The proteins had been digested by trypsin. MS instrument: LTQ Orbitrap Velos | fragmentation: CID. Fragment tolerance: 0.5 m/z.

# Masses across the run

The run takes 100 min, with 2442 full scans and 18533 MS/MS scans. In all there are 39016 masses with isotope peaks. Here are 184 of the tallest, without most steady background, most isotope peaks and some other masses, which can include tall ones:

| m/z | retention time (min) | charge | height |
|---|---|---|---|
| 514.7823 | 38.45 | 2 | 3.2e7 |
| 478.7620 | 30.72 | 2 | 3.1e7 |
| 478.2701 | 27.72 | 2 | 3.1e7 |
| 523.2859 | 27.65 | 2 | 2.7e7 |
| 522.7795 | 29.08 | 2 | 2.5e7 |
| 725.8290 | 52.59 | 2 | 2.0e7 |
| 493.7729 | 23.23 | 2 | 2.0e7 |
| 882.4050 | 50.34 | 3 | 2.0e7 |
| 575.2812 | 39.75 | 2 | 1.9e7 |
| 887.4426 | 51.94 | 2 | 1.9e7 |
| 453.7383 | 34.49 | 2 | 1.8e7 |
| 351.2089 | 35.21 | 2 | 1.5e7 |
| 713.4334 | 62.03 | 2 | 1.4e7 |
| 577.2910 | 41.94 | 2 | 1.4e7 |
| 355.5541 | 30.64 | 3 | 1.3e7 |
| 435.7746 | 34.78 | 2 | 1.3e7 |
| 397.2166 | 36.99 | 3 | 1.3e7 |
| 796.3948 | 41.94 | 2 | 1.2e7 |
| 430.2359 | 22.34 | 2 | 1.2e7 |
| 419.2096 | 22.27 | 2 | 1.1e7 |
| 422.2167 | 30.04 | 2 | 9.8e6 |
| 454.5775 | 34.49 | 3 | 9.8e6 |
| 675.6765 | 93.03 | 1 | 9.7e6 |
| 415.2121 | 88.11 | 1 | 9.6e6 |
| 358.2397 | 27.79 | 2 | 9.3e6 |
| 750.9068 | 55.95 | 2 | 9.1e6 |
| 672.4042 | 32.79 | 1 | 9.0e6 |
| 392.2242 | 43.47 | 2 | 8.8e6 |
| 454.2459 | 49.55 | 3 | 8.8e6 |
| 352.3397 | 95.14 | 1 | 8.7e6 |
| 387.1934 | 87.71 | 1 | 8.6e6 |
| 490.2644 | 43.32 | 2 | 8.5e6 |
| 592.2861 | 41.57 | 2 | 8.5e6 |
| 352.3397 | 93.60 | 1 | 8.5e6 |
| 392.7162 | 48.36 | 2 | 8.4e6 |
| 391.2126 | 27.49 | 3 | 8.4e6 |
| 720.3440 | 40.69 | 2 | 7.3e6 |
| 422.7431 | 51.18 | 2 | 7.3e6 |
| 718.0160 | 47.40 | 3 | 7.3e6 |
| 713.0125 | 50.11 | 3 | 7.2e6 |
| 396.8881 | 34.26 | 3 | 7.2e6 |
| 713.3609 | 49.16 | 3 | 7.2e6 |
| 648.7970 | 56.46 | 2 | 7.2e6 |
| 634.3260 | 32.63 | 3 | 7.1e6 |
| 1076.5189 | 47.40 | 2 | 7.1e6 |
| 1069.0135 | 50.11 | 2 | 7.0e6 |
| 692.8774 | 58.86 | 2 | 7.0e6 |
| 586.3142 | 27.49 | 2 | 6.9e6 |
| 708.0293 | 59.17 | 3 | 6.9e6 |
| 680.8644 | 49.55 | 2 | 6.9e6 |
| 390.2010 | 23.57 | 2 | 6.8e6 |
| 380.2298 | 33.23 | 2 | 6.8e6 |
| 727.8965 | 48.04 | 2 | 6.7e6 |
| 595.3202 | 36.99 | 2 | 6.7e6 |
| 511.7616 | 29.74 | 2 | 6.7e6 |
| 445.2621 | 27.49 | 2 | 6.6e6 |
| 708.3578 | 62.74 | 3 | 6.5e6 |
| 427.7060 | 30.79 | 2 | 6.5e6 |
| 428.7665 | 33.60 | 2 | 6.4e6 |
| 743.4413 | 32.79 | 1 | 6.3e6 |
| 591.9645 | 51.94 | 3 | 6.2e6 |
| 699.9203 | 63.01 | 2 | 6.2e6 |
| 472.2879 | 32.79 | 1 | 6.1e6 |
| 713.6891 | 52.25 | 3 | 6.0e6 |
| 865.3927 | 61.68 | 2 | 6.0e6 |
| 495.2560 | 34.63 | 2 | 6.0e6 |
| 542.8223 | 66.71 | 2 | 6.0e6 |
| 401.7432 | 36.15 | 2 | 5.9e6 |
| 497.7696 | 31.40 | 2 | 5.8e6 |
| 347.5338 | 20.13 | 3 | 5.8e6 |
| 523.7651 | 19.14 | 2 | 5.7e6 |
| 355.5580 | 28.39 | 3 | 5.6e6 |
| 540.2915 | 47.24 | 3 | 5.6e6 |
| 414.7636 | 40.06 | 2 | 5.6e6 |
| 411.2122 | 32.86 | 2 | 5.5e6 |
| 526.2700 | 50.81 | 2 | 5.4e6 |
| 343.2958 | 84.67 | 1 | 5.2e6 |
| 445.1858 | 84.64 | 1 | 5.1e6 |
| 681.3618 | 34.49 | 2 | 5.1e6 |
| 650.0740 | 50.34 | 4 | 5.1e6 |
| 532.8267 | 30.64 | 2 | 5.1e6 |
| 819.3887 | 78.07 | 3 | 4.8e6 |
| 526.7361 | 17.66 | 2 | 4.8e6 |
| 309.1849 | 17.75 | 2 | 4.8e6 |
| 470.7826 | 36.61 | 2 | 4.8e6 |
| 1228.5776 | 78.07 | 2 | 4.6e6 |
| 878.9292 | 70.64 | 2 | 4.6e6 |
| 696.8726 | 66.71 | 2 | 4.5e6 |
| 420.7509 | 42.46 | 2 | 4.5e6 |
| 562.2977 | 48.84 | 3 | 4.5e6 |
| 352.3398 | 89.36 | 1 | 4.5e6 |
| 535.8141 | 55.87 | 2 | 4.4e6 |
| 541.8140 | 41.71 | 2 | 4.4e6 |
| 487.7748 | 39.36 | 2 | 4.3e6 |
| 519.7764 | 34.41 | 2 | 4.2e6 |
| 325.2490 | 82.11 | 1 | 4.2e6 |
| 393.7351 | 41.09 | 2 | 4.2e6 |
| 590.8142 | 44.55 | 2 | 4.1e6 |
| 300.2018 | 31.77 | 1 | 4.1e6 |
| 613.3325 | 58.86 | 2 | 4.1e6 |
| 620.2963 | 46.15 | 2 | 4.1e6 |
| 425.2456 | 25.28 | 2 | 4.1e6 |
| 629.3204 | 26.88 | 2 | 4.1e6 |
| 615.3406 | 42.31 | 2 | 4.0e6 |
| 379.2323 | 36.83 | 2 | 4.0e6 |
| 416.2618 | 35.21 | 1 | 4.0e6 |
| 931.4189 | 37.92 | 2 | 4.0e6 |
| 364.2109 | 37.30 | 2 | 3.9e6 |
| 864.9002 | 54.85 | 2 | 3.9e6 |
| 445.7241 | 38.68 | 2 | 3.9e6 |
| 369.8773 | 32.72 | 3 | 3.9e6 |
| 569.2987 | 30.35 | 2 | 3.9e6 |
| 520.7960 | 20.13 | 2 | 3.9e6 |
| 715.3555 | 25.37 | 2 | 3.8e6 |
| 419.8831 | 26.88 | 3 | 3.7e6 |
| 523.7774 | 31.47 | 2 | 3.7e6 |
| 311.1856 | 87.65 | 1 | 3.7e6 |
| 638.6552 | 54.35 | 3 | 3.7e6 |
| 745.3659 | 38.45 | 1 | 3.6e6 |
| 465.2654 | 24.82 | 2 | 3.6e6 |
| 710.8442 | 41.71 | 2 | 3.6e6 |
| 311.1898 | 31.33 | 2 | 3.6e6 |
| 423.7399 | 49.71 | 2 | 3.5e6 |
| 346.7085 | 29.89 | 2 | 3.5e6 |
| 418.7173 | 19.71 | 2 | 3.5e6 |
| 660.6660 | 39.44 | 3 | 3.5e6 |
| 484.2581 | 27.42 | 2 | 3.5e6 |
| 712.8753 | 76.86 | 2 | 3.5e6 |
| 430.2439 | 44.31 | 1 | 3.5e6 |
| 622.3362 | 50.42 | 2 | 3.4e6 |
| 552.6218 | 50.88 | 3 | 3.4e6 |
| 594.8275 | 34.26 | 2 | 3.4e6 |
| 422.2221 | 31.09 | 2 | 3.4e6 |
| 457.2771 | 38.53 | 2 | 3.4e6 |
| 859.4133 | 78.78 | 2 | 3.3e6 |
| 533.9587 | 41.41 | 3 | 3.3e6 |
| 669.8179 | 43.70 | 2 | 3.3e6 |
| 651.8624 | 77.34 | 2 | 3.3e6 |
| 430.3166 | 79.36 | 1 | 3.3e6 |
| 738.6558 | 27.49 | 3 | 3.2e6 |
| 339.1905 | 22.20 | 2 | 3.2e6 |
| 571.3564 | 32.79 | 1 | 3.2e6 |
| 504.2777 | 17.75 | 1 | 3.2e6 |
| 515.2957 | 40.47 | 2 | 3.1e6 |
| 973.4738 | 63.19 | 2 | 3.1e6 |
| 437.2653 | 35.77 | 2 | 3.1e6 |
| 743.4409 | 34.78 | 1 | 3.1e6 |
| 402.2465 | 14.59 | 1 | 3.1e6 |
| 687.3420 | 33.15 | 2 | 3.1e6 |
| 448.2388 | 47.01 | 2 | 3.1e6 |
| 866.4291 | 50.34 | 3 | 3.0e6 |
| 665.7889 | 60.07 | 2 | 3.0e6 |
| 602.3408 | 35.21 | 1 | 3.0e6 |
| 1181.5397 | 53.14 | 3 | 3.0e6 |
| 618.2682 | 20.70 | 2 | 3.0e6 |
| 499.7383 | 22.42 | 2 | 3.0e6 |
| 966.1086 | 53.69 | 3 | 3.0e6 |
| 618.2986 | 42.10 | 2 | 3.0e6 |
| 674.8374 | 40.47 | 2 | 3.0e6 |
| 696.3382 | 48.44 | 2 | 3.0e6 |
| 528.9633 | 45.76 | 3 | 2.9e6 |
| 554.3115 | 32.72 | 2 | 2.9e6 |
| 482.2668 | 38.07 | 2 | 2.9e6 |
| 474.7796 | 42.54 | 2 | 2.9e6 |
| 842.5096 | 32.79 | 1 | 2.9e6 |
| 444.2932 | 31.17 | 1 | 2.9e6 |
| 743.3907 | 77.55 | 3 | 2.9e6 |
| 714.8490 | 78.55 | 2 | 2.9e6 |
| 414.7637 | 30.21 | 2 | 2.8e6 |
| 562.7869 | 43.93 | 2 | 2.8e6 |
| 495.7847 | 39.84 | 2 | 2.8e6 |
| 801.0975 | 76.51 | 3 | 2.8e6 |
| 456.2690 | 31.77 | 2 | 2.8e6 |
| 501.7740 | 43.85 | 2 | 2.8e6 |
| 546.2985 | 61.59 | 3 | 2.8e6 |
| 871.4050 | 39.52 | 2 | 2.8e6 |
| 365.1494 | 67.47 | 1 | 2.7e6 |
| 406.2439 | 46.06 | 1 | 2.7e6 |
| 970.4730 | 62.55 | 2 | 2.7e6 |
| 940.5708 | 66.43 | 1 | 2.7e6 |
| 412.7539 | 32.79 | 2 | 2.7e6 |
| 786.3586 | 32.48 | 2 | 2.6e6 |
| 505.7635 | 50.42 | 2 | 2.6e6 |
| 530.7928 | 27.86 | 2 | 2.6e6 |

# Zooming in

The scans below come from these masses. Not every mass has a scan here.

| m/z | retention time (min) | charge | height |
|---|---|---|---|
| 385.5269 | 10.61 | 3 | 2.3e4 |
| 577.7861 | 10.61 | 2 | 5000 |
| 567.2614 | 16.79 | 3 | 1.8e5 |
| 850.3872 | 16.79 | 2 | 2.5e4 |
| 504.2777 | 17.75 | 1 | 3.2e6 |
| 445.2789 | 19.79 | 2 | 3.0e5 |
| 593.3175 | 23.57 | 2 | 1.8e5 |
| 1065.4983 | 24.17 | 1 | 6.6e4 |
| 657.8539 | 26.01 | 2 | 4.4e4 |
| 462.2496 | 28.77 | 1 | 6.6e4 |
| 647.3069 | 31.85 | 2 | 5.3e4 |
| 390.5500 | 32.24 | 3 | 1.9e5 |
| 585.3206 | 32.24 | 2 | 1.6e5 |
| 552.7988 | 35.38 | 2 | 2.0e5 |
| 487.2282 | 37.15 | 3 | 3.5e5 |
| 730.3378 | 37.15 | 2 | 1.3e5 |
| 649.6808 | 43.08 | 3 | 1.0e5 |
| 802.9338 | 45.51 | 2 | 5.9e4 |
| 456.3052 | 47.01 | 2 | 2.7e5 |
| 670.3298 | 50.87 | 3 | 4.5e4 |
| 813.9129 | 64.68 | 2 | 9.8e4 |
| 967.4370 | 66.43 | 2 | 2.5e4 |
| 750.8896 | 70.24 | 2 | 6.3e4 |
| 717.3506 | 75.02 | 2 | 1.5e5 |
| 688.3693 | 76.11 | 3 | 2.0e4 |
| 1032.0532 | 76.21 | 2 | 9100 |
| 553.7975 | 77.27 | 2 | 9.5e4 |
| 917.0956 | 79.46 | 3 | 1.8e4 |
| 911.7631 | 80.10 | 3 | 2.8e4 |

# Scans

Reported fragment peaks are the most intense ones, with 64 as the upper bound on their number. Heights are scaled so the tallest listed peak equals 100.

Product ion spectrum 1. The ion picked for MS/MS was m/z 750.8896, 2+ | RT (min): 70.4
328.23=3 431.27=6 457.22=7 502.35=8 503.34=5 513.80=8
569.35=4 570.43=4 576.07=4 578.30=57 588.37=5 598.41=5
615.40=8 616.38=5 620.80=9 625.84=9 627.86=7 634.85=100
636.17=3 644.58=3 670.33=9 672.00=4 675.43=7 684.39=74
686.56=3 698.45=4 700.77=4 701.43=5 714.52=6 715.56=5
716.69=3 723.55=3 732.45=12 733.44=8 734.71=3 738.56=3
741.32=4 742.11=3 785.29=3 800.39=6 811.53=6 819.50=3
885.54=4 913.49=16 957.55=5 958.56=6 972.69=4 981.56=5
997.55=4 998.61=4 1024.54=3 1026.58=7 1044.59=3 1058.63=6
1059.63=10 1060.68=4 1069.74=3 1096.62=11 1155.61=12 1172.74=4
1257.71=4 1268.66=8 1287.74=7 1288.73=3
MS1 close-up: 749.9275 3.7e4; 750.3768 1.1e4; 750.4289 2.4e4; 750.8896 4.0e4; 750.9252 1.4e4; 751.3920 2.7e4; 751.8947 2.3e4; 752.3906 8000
Potential peptides: {"RGDGAPM(ox)VILELVD": 0.99}
Matched peaks: {"328.23": "y3-H2O", "513.80": "b10^2", "578.30": "b11^2", "588.37": "y5", "625.84": "b12-H2O^2", "634.85": "b12^2", "701.43": "y6", "800.39": "b8", "913.49": "b9", "1044.59": "y9", "1155.61": "b11", "1172.74": "y11", "1268.66": "b12", "1287.74": "y12", "1288.73": "y12 13C"}

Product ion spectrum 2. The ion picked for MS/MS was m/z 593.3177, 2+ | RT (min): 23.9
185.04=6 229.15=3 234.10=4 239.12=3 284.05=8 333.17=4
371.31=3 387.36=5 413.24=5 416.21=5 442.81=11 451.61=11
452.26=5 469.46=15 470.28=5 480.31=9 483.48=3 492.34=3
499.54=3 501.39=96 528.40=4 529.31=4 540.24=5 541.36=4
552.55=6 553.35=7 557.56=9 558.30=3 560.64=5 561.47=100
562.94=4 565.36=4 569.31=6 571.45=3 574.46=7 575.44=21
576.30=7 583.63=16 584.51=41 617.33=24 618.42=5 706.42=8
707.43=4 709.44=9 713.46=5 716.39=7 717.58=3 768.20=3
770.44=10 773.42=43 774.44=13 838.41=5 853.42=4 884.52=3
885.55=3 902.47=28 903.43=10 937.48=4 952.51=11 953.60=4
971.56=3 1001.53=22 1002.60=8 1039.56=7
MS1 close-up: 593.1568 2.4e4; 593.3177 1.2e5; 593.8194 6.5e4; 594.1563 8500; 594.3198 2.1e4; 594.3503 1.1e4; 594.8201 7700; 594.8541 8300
Potential peptides: {"AIVEGVHM(ox)VSK": 0.99}
Matched peaks: {"234.10": "y2", "284.05": "b3", "333.17": "y3", "387.36": "y7^2", "413.24": "b4", "442.81": "y8-H2O^2", "451.61": "y8^2", "452.26": "b5-H2O", "470.28": "b5", "480.31": "y4", "501.39": "y9^2", "569.31": "b6", "584.51": "parent-H2O^2", "617.33": "y5", "618.42": "y5 13C", "706.42": "b7", "707.43": "b7 13C", "716.39": "y6", "717.58": "y6 13C", "773.42": "y7", "774.44": "y7 13C", "853.42": "b8", "884.52": "y8-H2O", "902.47": "y8", "903.43": "y8 13C", "952.51": "b9", "953.60": "b9 13C", "1001.53": "y9", "1002.60": "y9 13C", "1039.56": "b10"}

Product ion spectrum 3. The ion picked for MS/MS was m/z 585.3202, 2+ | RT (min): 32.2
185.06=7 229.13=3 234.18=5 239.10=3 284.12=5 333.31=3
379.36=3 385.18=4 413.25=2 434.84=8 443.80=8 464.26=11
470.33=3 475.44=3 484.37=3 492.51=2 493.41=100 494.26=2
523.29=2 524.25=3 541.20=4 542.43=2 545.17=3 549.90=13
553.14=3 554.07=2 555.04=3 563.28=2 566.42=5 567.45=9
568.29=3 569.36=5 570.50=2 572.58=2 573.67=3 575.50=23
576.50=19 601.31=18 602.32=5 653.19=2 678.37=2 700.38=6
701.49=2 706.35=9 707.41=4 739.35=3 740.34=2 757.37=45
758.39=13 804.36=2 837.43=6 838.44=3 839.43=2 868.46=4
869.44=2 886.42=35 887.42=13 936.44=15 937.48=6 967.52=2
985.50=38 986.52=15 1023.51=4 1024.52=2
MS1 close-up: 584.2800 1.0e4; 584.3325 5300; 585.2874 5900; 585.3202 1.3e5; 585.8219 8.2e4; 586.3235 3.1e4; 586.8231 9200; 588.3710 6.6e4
Against scan 2, the neutral mass is about 15.99 Da lighter. The peaks in common include that scan's b3, b4, b5, b6, b7, y2 and y3. Moved by the same mass: that scan's b8 to 837.43, b9 to 936.44, b10 to 1023.51, y4 to 464.26, y5 to 601.31.
Potential peptides: {"AIVEGVHMVSK": 0.99}
Matched peaks: {"185.06": "b2", "234.18": "y2", "284.12": "b3", "333.31": "y3", "379.36": "y7^2", "385.18": "a4", "413.25": "b4", "443.80": "y8^2", "464.26": "y4", "470.33": "b5", "493.41": "y9^2", "549.90": "y10^2", "569.36": "b6", "570.50": "b6 13C", "601.31": "y5", "602.32": "y5 13C", "700.38": "y6", "701.49": "y6 13C", "706.35": "b7", "707.41": "b7 13C", "739.35": "y7-H2O", "757.37": "y7", "758.39": "y7 13C", "837.43": "b8", "838.44": "b8 13C", "868.46": "y8-H2O", "886.42": "y8", "887.42": "y8 13C", "936.44": "b9", "937.48": "b9 13C", "967.52": "y9-H2O", "985.50": "y9", "986.52": "y9 13C", "1023.51": "b10", "1024.52": "b10 13C"}

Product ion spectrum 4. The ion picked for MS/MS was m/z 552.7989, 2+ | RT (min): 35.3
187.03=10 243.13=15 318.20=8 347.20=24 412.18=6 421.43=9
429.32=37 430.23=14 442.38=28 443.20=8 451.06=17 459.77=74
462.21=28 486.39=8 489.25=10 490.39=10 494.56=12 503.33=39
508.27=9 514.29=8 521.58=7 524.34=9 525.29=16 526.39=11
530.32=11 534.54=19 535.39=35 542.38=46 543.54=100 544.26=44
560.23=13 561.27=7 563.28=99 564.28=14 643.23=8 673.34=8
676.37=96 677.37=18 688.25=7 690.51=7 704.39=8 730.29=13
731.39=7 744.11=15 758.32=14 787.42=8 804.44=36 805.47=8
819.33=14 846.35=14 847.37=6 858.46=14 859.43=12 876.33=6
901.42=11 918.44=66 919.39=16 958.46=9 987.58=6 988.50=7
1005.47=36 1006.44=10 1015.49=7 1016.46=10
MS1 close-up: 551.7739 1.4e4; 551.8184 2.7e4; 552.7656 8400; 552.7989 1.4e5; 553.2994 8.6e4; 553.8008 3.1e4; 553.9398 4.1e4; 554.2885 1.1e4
Potential peptides: {"VSNQITDSLK": 0.99}
Matched peaks: {"187.03": "b2", "243.13": "y2-NH3", "347.20": "y3", "412.18": "b4-NH3", "429.32": "b4", "430.23": "b4 13C", "459.77": "y8^2", "462.21": "y4", "503.33": "y9^2", "514.29": "a5", "524.34": "b5-H2O", "525.29": "b5-NH3", "542.38": "b5", "543.54": "parent-H2O^2", "563.28": "y5", "564.28": "y5 13C", "643.23": "b6", "676.37": "y6", "677.37": "y6 13C", "758.32": "b7", "787.42": "y7-NH3", "804.44": "y7", "805.47": "y7 13C", "901.42": "y8-NH3", "918.44": "y8", "919.39": "y8 13C", "958.46": "b9", "987.58": "y9-H2O", "988.50": "y9-NH3", "1005.47": "y9", "1006.44": "y9 13C"}

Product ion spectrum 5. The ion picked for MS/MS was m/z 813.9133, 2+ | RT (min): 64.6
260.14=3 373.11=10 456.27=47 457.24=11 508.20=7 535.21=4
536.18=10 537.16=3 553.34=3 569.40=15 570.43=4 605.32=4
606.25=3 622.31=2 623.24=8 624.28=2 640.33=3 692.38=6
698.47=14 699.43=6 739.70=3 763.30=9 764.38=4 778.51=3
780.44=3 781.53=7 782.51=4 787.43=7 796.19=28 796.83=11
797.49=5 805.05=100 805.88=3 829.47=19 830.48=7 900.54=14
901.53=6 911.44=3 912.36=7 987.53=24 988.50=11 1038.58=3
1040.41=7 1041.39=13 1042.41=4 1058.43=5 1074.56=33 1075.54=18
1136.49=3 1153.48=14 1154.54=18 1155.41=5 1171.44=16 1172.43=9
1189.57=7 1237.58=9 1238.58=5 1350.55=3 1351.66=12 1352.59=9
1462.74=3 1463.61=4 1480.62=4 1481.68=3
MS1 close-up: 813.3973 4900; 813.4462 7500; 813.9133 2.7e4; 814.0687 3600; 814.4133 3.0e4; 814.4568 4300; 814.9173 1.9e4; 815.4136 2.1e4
Potential peptides: {"QFNYSSAMEIPVLK": 0.99}
Matched peaks: {"260.14": "y2", "373.11": "b3-NH3", "456.27": "y4", "457.24": "y4 13C", "535.21": "b4-H2O", "536.18": "b4-NH3", "537.16": "b4-NH3 13C", "553.34": "b4", "569.40": "y5", "570.43": "y5 13C", "622.31": "b5-H2O", "623.24": "b5-NH3", "624.28": "b5-NH3 13C", "640.33": "b5", "698.47": "y6", "780.44": "b7-H2O", "805.05": "parent-H2O^2", "829.47": "y7", "830.48": "y7 13C", "900.54": "y8", "901.53": "y8 13C", "911.44": "b8-H2O", "912.36": "b8-NH3", "987.53": "y9", "988.50": "y9 13C", "1040.41": "b9-H2O", "1041.39": "b9-NH3", "1042.41": "b9-NH3 13C", "1058.43": "b9", "1074.56": "y10", "1075.54": "y10 13C", "1153.48": "b10-H2O", "1154.54": "b10-NH3", "1155.41": "b10-NH3 13C", "1171.44": "b10", "1172.43": "b10 13C", "1237.58": "y11", "1238.58": "y11 13C", "1350.55": "b12-NH3", "1351.66": "y12", "1352.59": "y12 13C", "1462.74": "b13-H2O", "1463.61": "b13-NH3", "1480.62": "b13"}

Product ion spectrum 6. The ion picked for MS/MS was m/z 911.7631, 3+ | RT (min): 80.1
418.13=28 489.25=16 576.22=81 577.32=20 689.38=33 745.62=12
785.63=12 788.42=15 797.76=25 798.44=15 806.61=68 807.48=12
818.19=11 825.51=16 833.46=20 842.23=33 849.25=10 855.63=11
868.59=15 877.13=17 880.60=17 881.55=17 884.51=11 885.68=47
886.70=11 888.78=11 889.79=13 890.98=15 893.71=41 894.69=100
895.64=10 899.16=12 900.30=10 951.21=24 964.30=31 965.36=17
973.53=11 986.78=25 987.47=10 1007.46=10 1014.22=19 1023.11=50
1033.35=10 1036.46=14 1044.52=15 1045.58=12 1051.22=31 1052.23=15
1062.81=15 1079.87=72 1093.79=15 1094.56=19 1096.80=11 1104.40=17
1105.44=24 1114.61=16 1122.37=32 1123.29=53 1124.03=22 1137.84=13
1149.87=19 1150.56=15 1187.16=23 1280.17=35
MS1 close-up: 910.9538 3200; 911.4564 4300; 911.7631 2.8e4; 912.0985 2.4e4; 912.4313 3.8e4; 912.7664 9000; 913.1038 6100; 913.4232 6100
Potential peptides: {"DSEQSSQAMSAPEELVQQVLSAGWR": 0.99}
Matched peaks: {"418.13": "y3", "489.25": "y4", "576.22": "y5", "577.32": "y5 13C", "689.38": "y6", "788.42": "y7", "806.61": "y14^2", "842.23": "y15^2", "885.68": "y16^2", "951.21": "y17^2", "964.30": "b9", "965.36": "b9 13C", "973.53": "b18^2", "986.78": "y18^2", "1023.11": "b19^2", "1033.35": "b10-H2O", "1044.52": "y9", "1045.58": "y9 13C", "1051.22": "b10", "1052.23": "b10 13C", "1079.87": "b20^2", "1104.40": "b11-H2O", "1122.37": "b11", "1123.29": "b21^2", "1137.84": "y21^2", "1187.16": "b23^2", "1280.17": "b24^2"}

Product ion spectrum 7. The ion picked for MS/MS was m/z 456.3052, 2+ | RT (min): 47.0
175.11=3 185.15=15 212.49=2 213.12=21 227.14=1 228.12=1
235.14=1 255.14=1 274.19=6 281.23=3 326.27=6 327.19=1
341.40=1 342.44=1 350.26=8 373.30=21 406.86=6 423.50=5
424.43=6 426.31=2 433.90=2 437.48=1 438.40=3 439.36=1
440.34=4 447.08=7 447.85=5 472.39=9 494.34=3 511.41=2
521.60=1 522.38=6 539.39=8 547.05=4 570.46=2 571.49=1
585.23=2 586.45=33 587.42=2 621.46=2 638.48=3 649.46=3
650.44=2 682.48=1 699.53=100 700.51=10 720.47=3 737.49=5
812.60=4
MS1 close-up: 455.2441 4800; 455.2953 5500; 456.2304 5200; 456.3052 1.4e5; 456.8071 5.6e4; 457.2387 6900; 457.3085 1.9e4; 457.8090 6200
Potential peptides: {"VLLNVVVR": 0.99}
Matched peaks: {"175.11": "y1", "185.15": "a2", "213.12": "b2", "274.19": "y2", "326.27": "b3", "350.26": "y6^2", "373.30": "y3", "406.86": "y7^2", "440.34": "b4", "472.39": "y4", "522.38": "b5-NH3", "539.39": "b5", "586.45": "y5", "587.42": "y5 13C", "621.46": "b6-NH3", "638.48": "b6", "699.53": "y6", "700.51": "y6 13C", "720.47": "b7-NH3", "737.49": "b7", "812.60": "y7"}

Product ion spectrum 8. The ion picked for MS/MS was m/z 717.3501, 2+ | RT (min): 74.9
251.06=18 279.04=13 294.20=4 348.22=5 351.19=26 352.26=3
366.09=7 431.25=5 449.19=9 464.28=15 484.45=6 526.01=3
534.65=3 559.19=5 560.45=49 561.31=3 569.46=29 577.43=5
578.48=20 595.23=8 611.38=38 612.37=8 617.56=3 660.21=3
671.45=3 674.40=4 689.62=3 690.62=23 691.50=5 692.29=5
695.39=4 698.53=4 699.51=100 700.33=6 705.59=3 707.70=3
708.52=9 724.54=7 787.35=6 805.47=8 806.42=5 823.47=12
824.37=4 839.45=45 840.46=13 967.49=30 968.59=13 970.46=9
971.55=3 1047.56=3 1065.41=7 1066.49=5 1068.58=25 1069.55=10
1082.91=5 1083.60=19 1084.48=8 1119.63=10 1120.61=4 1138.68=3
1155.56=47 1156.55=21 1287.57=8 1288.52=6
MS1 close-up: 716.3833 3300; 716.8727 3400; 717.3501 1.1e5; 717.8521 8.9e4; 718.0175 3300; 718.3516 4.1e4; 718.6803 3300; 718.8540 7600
Potential peptides: {"DYSTQDIFIGFK": 0.99}
Matched peaks: {"251.06": "a2", "279.04": "b2", "294.20": "y2", "348.22": "b3-H2O", "351.19": "y3", "352.26": "y3 13C", "366.09": "b3", "449.19": "b4-H2O", "464.28": "y4", "484.45": "y8^2", "569.46": "y10-H2O^2", "578.48": "y10^2", "595.23": "b5", "611.38": "y5", "612.37": "y5 13C", "708.52": "parent-H2O^2", "724.54": "y6", "805.47": "b7-H2O", "823.47": "b7", "824.37": "b7 13C", "839.45": "y7", "840.46": "y7 13C", "967.49": "y8", "968.59": "y8 13C", "970.46": "b8", "971.55": "b8 13C", "1065.41": "b9-H2O", "1068.58": "y9", "1069.55": "y9 13C", "1083.60": "b9", "1084.48": "b9 13C", "1155.56": "y10", "1156.55": "y10 13C", "1287.57": "b11", "1288.52": "b11 13C"}

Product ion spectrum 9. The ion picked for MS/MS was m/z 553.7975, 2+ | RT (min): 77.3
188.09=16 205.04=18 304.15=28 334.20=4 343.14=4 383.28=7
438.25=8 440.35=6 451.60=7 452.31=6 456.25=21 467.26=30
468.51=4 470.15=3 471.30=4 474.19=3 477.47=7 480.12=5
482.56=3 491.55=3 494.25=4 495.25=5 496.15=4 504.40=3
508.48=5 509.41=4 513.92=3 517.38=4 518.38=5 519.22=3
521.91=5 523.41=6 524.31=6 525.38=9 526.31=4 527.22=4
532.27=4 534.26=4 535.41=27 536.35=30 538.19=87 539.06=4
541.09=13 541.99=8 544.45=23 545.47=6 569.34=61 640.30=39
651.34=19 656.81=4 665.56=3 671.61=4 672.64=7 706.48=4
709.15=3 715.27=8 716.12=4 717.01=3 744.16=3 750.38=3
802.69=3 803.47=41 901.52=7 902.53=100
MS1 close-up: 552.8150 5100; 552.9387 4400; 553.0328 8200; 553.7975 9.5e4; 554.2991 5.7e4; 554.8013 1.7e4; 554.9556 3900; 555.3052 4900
Potential peptides: {"IGGEVIAYVW": 0.99}
Matched peaks: {"188.09": "y1-NH3", "205.04": "y1", "304.15": "y2", "438.25": "b5-H2O", "456.25": "b5", "467.26": "y3", "538.19": "y4", "539.06": "y4 13C", "569.34": "b6", "640.30": "b7", "651.34": "y5", "750.38": "y6", "803.47": "b8", "902.53": "b9"}

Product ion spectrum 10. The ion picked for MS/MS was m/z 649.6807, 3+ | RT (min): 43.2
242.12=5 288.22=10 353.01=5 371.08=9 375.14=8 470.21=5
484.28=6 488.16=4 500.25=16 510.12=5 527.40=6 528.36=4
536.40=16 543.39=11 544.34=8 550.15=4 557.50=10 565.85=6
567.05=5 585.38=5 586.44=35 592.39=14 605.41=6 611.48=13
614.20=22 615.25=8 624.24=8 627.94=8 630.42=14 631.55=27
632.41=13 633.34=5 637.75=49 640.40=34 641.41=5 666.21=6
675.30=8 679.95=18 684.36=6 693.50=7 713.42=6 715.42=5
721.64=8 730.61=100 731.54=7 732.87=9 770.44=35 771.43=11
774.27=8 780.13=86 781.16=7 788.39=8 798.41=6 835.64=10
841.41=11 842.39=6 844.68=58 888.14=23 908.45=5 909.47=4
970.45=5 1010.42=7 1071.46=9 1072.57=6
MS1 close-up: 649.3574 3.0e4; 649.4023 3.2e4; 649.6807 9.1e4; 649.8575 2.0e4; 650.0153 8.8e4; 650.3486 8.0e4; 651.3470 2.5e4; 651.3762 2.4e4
Potential peptides: {"DGSEVTVETLKEN(deam)GLVKK": 0.85, "another sequence or form": 0.15}
Matched peaks: {"242.12": "b3-H2O", "371.08": "b4-H2O", "488.16": "b5", "527.40": "y5-NH3", "565.85": "y10^2", "592.39": "y16^3", "611.48": "y17^3", "630.42": "y11^2", "679.95": "y12^2", "721.64": "y13-H2O^2 or b14-H2O^2", "730.61": "y13^2", "770.44": "y7-H2O", "771.43": "y7-H2O 13C", "780.13": "y14^2", "788.39": "y7", "835.64": "y15-H2O^2", "844.68": "y15^2", "888.14": "y16^2"}

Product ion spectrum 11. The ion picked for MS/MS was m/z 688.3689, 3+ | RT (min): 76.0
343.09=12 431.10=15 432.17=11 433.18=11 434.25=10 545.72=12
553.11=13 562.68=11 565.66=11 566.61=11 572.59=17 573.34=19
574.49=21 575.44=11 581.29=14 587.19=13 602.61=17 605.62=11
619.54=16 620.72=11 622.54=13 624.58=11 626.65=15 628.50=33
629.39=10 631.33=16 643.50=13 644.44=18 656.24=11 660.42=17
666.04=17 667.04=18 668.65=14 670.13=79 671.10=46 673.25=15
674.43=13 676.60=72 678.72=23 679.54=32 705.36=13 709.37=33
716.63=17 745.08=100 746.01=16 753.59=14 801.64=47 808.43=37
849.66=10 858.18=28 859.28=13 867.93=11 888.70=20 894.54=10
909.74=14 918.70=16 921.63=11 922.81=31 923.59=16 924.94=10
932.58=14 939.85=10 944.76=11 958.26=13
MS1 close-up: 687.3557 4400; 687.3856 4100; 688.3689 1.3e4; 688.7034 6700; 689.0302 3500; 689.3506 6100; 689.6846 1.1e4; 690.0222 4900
Potential peptides: {"FAELLGEVLGDTKSNLEAR with an M+1 precursor": 0.98}
Matched peaks: {"574.49": "b5", "602.61": "y5 or y11^2", "716.63": "y13^2", "745.08": "y14^2", "801.64": "y15^2", "858.18": "y16^2", "918.70": "y8", "922.81": "y17^2", "944.76": "b18^2", "958.26": "y18^2"}

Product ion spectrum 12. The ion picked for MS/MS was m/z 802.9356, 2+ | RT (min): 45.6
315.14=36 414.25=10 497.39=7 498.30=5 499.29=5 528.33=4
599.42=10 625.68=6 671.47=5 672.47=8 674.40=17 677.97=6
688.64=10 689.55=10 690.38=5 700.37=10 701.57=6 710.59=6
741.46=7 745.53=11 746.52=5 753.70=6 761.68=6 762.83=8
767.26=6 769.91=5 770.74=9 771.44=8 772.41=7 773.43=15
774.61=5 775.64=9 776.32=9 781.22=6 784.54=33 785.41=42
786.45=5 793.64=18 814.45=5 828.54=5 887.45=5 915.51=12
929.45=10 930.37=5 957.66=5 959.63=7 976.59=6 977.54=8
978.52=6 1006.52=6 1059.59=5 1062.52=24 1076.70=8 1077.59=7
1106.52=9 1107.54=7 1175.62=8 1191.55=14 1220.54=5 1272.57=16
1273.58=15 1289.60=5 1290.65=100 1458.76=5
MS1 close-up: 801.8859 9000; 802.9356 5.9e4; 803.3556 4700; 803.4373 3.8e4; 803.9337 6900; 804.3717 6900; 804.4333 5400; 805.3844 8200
Potential peptides: {"GTTAVLFTNTANVPAK": 0.99}
Matched peaks: {"315.14": "y3", "414.25": "y4", "528.33": "y5", "599.42": "y6", "672.47": "b7-H2O", "690.38": "b7", "700.37": "y7", "701.57": "y7 13C", "773.43": "b8-H2O", "774.61": "b8-H2O 13C", "814.45": "y8", "887.45": "b9-H2O", "915.51": "y9", "1006.52": "b10", "1059.59": "b11-H2O", "1062.52": "y10", "1175.62": "y11", "1191.55": "b12", "1272.57": "b13-H2O", "1290.65": "b13", "1458.76": "b15"}

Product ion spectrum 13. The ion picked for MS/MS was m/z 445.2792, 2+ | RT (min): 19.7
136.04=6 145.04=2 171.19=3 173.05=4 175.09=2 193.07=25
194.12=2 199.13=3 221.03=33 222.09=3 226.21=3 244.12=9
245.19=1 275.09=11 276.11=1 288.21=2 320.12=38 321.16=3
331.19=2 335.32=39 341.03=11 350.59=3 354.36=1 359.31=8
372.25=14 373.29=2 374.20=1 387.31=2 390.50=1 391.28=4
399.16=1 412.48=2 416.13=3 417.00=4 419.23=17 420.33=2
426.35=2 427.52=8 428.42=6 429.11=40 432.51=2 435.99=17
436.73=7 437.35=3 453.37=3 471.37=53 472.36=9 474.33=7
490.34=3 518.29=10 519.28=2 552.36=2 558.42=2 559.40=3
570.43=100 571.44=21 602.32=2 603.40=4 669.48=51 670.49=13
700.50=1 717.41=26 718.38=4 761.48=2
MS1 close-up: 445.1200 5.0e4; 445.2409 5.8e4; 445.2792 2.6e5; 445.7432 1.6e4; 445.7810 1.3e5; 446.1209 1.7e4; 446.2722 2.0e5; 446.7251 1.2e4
Potential peptides: {"GYVVVKPK": 0.99}
Matched peaks: {"136.04": "immonium Y", "193.07": "a2", "221.03": "b2", "226.21": "y2-H2O", "244.12": "y2", "320.12": "b3", "335.32": "y6^2", "372.25": "y3", "373.29": "y3 13C", "391.28": "a4", "419.23": "b4", "420.33": "b4 13C", "471.37": "y4", "472.36": "y4 13C", "490.34": "a5", "518.29": "b5", "519.28": "b5 13C", "570.43": "y5", "571.44": "y5 13C", "669.48": "y6", "670.49": "y6 13C"}

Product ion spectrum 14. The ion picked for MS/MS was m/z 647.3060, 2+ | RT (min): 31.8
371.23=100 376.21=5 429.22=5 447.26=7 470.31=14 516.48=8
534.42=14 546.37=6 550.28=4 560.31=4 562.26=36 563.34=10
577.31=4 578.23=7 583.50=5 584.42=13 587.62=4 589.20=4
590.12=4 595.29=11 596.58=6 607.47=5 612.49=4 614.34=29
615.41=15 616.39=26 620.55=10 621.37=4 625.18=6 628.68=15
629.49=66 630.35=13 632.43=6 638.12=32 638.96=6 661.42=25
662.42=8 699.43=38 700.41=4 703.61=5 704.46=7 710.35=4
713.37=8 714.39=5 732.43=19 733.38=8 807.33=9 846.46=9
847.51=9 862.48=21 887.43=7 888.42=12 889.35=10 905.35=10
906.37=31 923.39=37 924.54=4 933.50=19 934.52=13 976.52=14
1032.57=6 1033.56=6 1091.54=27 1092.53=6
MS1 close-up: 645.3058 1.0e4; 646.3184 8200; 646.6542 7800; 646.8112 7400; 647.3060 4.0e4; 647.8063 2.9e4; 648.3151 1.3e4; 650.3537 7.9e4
Potential peptides: {"EMVSNAVDATQK with an M+1 precursor": 0.75, "another sequence or form": 0.25}
Matched peaks: {"376.21": "y3", "562.26": "y5", "563.34": "y5 13C", "614.34": "b6-H2O", "615.41": "b6-H2O 13C", "632.43": "b6", "638.12": "parent-H2O^2", "661.42": "y6", "662.42": "y6 13C", "713.37": "b7-H2O", "732.43": "y7", "733.38": "y7 13C", "846.46": "y8 or b8", "933.50": "y9", "934.52": "y9 13C", "1032.57": "y10"}

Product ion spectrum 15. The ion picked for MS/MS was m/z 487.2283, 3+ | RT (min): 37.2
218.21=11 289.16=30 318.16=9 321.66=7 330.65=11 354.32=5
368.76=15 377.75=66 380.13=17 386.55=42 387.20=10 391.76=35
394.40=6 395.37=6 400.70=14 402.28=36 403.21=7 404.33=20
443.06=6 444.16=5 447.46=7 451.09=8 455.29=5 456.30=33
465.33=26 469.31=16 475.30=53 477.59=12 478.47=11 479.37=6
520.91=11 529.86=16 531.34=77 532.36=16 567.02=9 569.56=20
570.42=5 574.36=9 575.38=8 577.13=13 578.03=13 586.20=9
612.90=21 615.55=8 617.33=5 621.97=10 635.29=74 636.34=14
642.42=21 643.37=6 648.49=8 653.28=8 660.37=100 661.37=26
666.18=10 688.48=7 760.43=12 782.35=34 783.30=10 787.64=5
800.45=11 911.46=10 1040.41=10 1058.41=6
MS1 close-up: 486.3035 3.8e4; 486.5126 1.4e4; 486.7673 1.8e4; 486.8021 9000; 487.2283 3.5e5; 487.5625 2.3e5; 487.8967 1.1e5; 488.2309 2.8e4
Potential peptides: {"EAHEEGFEEIAAK": 0.99}
Matched peaks: {"218.21": "y2", "289.16": "y3", "318.16": "b6-H2O^2", "321.66": "y6-H2O^2", "330.65": "y6^2", "391.76": "b7-H2O^2", "400.70": "b7^2", "402.28": "y4", "403.21": "y4 13C", "404.33": "y7^2", "456.30": "b8-H2O^2", "465.33": "b8^2", "520.91": "b9-H2O^2", "529.86": "b9^2", "531.34": "y5", "532.36": "y5 13C", "586.20": "b10^2", "612.90": "b11-H2O^2", "621.97": "b11^2", "635.29": "b6-H2O", "636.34": "b6-H2O 13C", "648.49": "b12-H2O^2", "653.28": "b6", "660.37": "y6", "661.37": "y6 13C", "666.18": "y12^2", "782.35": "b7-H2O", "783.30": "b7-H2O 13C", "800.45": "b7", "1040.41": "b9-H2O", "1058.41": "b9"}

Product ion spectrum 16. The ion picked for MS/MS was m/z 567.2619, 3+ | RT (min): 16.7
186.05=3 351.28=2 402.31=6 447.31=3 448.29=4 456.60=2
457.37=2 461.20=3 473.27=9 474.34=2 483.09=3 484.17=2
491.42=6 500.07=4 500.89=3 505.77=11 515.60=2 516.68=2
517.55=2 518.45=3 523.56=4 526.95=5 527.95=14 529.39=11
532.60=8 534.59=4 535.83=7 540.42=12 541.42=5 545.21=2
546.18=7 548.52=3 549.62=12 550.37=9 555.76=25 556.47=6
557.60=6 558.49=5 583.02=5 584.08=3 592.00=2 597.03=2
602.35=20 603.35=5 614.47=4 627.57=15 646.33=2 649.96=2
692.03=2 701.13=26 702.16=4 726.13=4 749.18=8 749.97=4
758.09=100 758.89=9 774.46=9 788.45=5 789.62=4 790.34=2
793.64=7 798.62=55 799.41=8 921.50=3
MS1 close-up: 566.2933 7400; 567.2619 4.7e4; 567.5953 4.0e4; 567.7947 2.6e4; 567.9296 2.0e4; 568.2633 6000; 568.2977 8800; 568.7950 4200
Potential peptides: {"NANM(ox)AQHESVEAPASK": 0.99}
Matched peaks: {"186.05": "b2", "402.31": "y4", "447.31": "b4", "473.27": "y5", "474.34": "y5 13C", "505.77": "y14^3", "527.95": "y10^2", "529.39": "y15^3", "549.62": "b10^2", "592.00": "y11^2", "602.35": "y6", "603.35": "y6 13C", "614.47": "b11^2", "627.57": "y12^2", "649.96": "b12^2", "701.13": "y13^2", "758.09": "y14^2", "788.45": "y8"}

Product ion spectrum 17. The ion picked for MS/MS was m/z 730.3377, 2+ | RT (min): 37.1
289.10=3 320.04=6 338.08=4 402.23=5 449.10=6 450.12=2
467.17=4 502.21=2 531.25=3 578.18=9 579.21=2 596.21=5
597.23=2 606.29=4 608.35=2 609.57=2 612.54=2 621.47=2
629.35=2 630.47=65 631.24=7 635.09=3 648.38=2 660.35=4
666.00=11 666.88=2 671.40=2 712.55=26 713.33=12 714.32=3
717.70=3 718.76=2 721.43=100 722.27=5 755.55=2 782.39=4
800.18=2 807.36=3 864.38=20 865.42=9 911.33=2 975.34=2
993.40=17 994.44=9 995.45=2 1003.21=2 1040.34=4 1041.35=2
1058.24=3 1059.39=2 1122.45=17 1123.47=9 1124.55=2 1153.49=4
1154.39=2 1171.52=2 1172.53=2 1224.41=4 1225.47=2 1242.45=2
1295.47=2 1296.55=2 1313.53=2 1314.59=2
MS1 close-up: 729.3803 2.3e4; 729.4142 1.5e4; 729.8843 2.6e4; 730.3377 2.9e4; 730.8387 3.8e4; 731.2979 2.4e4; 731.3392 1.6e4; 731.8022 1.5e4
Same neutral mass as scan 15, at another charge and at about the same time. Shared peaks include that scan's b9, y3, y4, y5, y6 and y12^2.
Potential peptides: {"EAHEEGFEEIAAK": 0.99}
Matched peaks: {"289.10": "y3", "320.04": "b3-H2O", "338.08": "b3", "402.23": "y4", "449.10": "b4-H2O", "450.12": "b4-H2O 13C", "467.17": "b4", "531.25": "y5", "578.18": "b5-H2O", "579.21": "b5-H2O 13C", "596.21": "b5", "597.23": "b5 13C", "630.47": "y11^2", "660.35": "y6", "666.00": "y12^2", "721.43": "parent-H2O^2", "782.39": "b7-H2O", "807.36": "y7", "864.38": "y8", "865.42": "y8 13C", "911.33": "b8-H2O", "993.40": "y9", "994.44": "y9 13C", "1040.34": "b9-H2O", "1058.24": "b9", "1059.39": "b9 13C", "1122.45": "y10", "1123.47": "y10 13C", "1153.49": "b10-H2O", "1154.39": "b10-H2O 13C", "1171.52": "b10", "1172.53": "b10 13C", "1224.41": "b11-H2O", "1242.45": "b11", "1295.47": "b12-H2O", "1296.55": "b12-H2O 13C"}

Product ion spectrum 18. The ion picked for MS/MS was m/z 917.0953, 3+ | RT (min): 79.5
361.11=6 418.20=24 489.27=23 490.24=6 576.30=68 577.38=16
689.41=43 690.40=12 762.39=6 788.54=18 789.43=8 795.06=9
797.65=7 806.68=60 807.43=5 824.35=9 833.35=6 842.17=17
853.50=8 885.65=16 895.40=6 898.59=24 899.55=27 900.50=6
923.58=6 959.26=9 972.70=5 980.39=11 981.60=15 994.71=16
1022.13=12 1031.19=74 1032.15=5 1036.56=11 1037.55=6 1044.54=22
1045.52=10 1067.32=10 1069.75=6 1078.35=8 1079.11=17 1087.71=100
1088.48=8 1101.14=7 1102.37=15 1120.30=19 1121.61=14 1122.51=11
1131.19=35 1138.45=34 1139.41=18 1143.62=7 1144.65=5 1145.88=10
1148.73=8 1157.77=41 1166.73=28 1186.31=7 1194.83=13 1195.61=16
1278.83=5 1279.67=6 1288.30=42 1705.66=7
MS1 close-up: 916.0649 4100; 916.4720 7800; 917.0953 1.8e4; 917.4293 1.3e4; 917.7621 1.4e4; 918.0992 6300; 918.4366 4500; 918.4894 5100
Against scan 6, this peptide measures about 16.00 Da heavier. Recurring here: that scan's y4, y5, y6, y7, y9, y14^2, y15^2 and y16^2. Shifted by that mass, divided by the ion's charge: scan 6's b9 to 980.39, b10 to 1067.32, b11 to 1138.45, b18^2 to 981.60, b19^2 to 1031.19.
Potential peptides: {"DSEQSSQAM(ox)SAPEELVQQVLSAGWR": 0.99}
Matched peaks: {"361.11": "y2", "418.20": "y3", "489.27": "y4", "490.24": "y4 13C", "576.30": "y5", "577.38": "y5 13C", "689.41": "y6", "690.40": "y6 13C", "762.39": "b7", "788.54": "y7", "789.43": "y7 13C", "795.06": "b15-H2O^2", "797.65": "y14-H2O^2", "806.68": "y14^2", "833.35": "b8", "842.17": "y15^2", "853.50": "b16^2", "885.65": "y16^2", "898.59": "y8-H2O", "899.55": "y8-NH3", "900.50": "y8-NH3 13C", "959.26": "y17^2", "980.39": "b9", "981.60": "b18^2", "994.71": "y18^2", "1022.13": "b19-H2O^2", "1031.19": "b19^2", "1044.54": "y9", "1045.52": "y9 13C", "1067.32": "b10", "1087.71": "b20^2", "1102.37": "y20^2", "1131.19": "b21^2", "1138.45": "b11", "1139.41": "b11 13C", "1143.62": "y10", "1144.65": "y10 13C", "1145.88": "y21^2", "1157.77": "b22-H2O^2", "1166.73": "b22^2", "1288.30": "b24^2", "1705.66": "b16"}

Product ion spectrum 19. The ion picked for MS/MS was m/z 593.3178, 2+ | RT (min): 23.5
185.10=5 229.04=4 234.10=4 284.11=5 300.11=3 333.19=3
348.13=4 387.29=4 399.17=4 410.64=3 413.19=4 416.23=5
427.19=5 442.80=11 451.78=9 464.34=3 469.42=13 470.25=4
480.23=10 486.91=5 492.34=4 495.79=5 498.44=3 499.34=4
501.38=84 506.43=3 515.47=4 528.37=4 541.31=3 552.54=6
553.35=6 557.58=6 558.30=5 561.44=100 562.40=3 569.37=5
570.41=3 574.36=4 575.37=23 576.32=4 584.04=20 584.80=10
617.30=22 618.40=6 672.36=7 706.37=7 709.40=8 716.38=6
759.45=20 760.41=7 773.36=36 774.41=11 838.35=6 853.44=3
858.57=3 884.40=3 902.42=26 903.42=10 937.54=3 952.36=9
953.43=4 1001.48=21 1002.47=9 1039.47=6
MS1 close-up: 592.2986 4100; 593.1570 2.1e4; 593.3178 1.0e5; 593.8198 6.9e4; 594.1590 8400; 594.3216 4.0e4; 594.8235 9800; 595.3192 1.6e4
Same precursor as scan 2 and at about the same time. Shared peaks include that scan's y4, y5, y6, y7, y8, y8^2, y9 and y9^2.
Potential peptides: {"AIVEGVHM(ox)VSK": 0.99}
Matched peaks: {"185.10": "b2", "234.10": "y2", "284.11": "b3", "333.19": "y3", "413.19": "b4", "442.80": "y8-H2O^2", "451.78": "y8^2", "470.25": "b5", "480.23": "y4", "501.38": "y9^2", "541.31": "a6", "569.37": "b6", "617.30": "y5", "618.40": "y5 13C", "706.37": "b7", "716.38": "y6", "773.36": "y7", "774.41": "y7 13C", "853.44": "b8", "884.40": "y8-H2O", "902.42": "y8", "903.42": "y8 13C", "952.36": "b9", "953.43": "b9 13C", "1001.48": "y9", "1002.47": "y9 13C", "1039.47": "b10"}

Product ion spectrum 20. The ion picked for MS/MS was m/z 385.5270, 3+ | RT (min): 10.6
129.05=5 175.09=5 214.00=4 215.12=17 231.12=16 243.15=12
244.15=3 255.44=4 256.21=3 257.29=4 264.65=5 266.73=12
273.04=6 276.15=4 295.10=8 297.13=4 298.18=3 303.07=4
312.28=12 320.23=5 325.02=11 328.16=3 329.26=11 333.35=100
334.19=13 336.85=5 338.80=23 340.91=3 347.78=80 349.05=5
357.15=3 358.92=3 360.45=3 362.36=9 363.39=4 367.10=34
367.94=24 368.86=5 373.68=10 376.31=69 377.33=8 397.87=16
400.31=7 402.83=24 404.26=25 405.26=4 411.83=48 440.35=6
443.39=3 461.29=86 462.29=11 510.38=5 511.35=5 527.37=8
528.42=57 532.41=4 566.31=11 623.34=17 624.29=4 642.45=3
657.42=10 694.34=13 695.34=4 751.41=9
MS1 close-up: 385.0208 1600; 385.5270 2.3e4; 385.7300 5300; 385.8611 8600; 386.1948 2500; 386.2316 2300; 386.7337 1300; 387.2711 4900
Potential peptides: {"AGHTAGAGAGAGTR": 0.99}
Matched peaks: {"129.05": "b2", "175.09": "y1", "231.12": "y5^2", "266.73": "y6^2", "276.15": "y2", "295.10": "y7^2", "312.28": "b8^2", "333.35": "y3", "338.80": "b9-H2O^2", "347.78": "b9^2", "367.10": "b4 or b10-H2O^2", "376.31": "b10^2", "402.83": "b11-H2O^2", "404.26": "y4", "405.26": "y4 13C", "411.83": "b11^2", "440.35": "b12^2", "461.29": "y5", "462.29": "y5 13C", "532.41": "y6", "566.31": "b7", "623.34": "b8", "624.29": "b8 13C", "694.34": "b9", "695.34": "b9 13C", "751.41": "b10"}

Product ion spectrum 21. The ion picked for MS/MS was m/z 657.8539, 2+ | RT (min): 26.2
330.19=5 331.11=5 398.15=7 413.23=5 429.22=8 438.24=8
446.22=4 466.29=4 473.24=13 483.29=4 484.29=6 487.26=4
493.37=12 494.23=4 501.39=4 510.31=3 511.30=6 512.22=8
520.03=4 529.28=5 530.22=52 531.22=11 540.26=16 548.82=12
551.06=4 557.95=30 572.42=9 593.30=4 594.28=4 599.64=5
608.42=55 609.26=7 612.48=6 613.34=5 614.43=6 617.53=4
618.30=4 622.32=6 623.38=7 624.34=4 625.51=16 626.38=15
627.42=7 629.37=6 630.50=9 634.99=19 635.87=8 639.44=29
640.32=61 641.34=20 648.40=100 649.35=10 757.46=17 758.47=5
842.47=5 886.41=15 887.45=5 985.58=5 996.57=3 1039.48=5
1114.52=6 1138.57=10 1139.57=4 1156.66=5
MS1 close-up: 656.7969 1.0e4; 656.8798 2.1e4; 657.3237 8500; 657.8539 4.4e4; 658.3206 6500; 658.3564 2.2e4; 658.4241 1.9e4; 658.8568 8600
Potential peptides: {"TVEVEVKGPGSGR": 0.95}
Matched peaks: {"330.19": "b3", "429.22": "b4", "473.24": "y5", "493.37": "y10^2", "512.22": "y6-H2O", "530.22": "y6", "531.22": "y6 13C", "540.26": "b5-H2O", "548.82": "y11-H2O^2", "557.95": "y11^2", "629.37": "a6", "640.32": "y7-H2O or b6-NH3", "648.40": "parent-H2O^2", "757.46": "y8", "758.47": "y8 13C", "842.47": "b8", "886.41": "y9", "887.45": "y9 13C", "985.58": "y10", "996.57": "b10", "1114.52": "y11"}

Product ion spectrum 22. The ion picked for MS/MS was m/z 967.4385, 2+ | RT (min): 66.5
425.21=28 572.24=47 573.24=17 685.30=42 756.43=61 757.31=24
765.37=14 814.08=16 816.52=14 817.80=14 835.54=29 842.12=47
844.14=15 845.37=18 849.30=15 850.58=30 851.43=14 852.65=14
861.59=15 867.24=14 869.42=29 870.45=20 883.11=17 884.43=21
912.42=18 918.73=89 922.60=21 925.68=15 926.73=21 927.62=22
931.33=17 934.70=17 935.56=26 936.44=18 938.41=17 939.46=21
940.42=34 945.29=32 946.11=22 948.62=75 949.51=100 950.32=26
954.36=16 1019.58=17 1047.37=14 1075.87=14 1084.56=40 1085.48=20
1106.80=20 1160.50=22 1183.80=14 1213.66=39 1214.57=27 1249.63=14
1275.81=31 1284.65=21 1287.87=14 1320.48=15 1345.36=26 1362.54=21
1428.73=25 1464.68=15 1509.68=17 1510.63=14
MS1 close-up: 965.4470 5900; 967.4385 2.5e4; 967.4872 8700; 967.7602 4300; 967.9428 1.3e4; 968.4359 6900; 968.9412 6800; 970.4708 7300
Potential peptides: {"SN(deam)SDTGSAESQIALFSYR": 0.95}
Matched peaks: {"425.21": "y3", "572.24": "y4", "573.24": "y4 13C", "685.30": "y5", "756.43": "y6", "757.31": "y6 13C", "765.37": "y14^2", "869.42": "y7", "870.45": "y7 13C", "1047.37": "b11-H2O", "1084.56": "y9", "1085.48": "y9 13C", "1160.50": "b12-H2O", "1213.66": "y10", "1214.57": "y10 13C", "1249.63": "b13", "1284.65": "y11", "1362.54": "b14", "1428.73": "y13", "1509.68": "b15", "1510.63": "b15 13C"}

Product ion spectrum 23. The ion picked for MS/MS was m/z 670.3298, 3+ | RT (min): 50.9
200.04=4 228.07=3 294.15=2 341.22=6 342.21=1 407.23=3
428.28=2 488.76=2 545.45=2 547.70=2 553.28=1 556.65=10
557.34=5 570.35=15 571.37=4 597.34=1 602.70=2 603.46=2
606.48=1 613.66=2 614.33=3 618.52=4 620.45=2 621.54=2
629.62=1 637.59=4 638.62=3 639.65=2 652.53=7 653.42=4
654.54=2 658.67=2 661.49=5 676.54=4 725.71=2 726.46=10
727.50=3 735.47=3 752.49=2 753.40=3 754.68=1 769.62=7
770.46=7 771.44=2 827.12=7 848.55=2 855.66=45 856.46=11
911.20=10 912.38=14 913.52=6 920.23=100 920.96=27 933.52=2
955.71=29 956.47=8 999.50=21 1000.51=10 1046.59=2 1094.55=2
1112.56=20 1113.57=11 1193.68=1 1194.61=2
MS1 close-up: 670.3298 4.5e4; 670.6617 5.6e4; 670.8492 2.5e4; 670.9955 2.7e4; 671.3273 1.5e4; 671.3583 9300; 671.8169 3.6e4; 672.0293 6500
Potential peptides: {"VAEGDSVFVEKLDAEEGSK": 0.99}
Matched peaks: {"620.45": "y6", "676.54": "y12^2", "735.47": "y7", "769.62": "y14^2", "827.12": "y15^2", "855.66": "y16^2", "911.20": "y17-H2O^2", "920.23": "y17^2", "955.71": "y18^2"}

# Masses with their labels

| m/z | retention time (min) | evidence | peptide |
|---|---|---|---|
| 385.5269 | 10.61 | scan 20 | AGHTAGAGAGAGTR |
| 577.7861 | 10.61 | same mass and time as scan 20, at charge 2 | AGHTAGAGAGAGTR |
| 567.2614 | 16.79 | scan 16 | NANM(ox)AQHESVEAPASK |
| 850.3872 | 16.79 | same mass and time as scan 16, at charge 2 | NANM(ox)AQHESVEAPASK |
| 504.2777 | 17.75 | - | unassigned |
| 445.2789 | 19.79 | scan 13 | GYVVVKPK |
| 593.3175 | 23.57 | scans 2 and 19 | AIVEGVHM(ox)VSK |
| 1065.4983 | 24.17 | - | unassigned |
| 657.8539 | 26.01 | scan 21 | TVEVEVKGPGSGR |
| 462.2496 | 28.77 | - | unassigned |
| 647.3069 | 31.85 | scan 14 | EMVSNAVDATQK with an M+1 precursor (uncertain) |
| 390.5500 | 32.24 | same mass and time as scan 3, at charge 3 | AIVEGVHMVSK |
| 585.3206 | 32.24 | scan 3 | AIVEGVHMVSK |
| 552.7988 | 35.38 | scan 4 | VSNQITDSLK |
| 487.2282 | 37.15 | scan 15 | EAHEEGFEEIAAK |
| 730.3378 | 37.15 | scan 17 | EAHEEGFEEIAAK |
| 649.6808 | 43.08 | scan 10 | DGSEVTVETLKEN(deam)GLVKK |
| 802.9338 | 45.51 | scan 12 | GTTAVLFTNTANVPAK |
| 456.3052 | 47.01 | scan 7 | VLLNVVVR |
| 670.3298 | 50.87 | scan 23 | VAEGDSVFVEKLDAEEGSK |
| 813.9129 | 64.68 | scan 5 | QFNYSSAMEIPVLK |
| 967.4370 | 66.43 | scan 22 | SN(deam)SDTGSAESQIALFSYR |
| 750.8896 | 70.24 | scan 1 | RGDGAPM(ox)VILELVD |
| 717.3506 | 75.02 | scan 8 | DYSTQDIFIGFK |
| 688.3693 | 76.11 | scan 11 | FAELLGEVLGDTKSNLEAR with an M+1 precursor |
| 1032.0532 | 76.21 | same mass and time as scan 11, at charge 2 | FAELLGEVLGDTKSNLEAR with an M+1 precursor |
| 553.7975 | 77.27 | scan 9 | IGGEVIAYVW |
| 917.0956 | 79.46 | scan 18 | DSEQSSQAM(ox)SAPEELVQQVLSAGWR |
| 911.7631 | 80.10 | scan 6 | DSEQSSQAMSAPEELVQQVLSAGWR |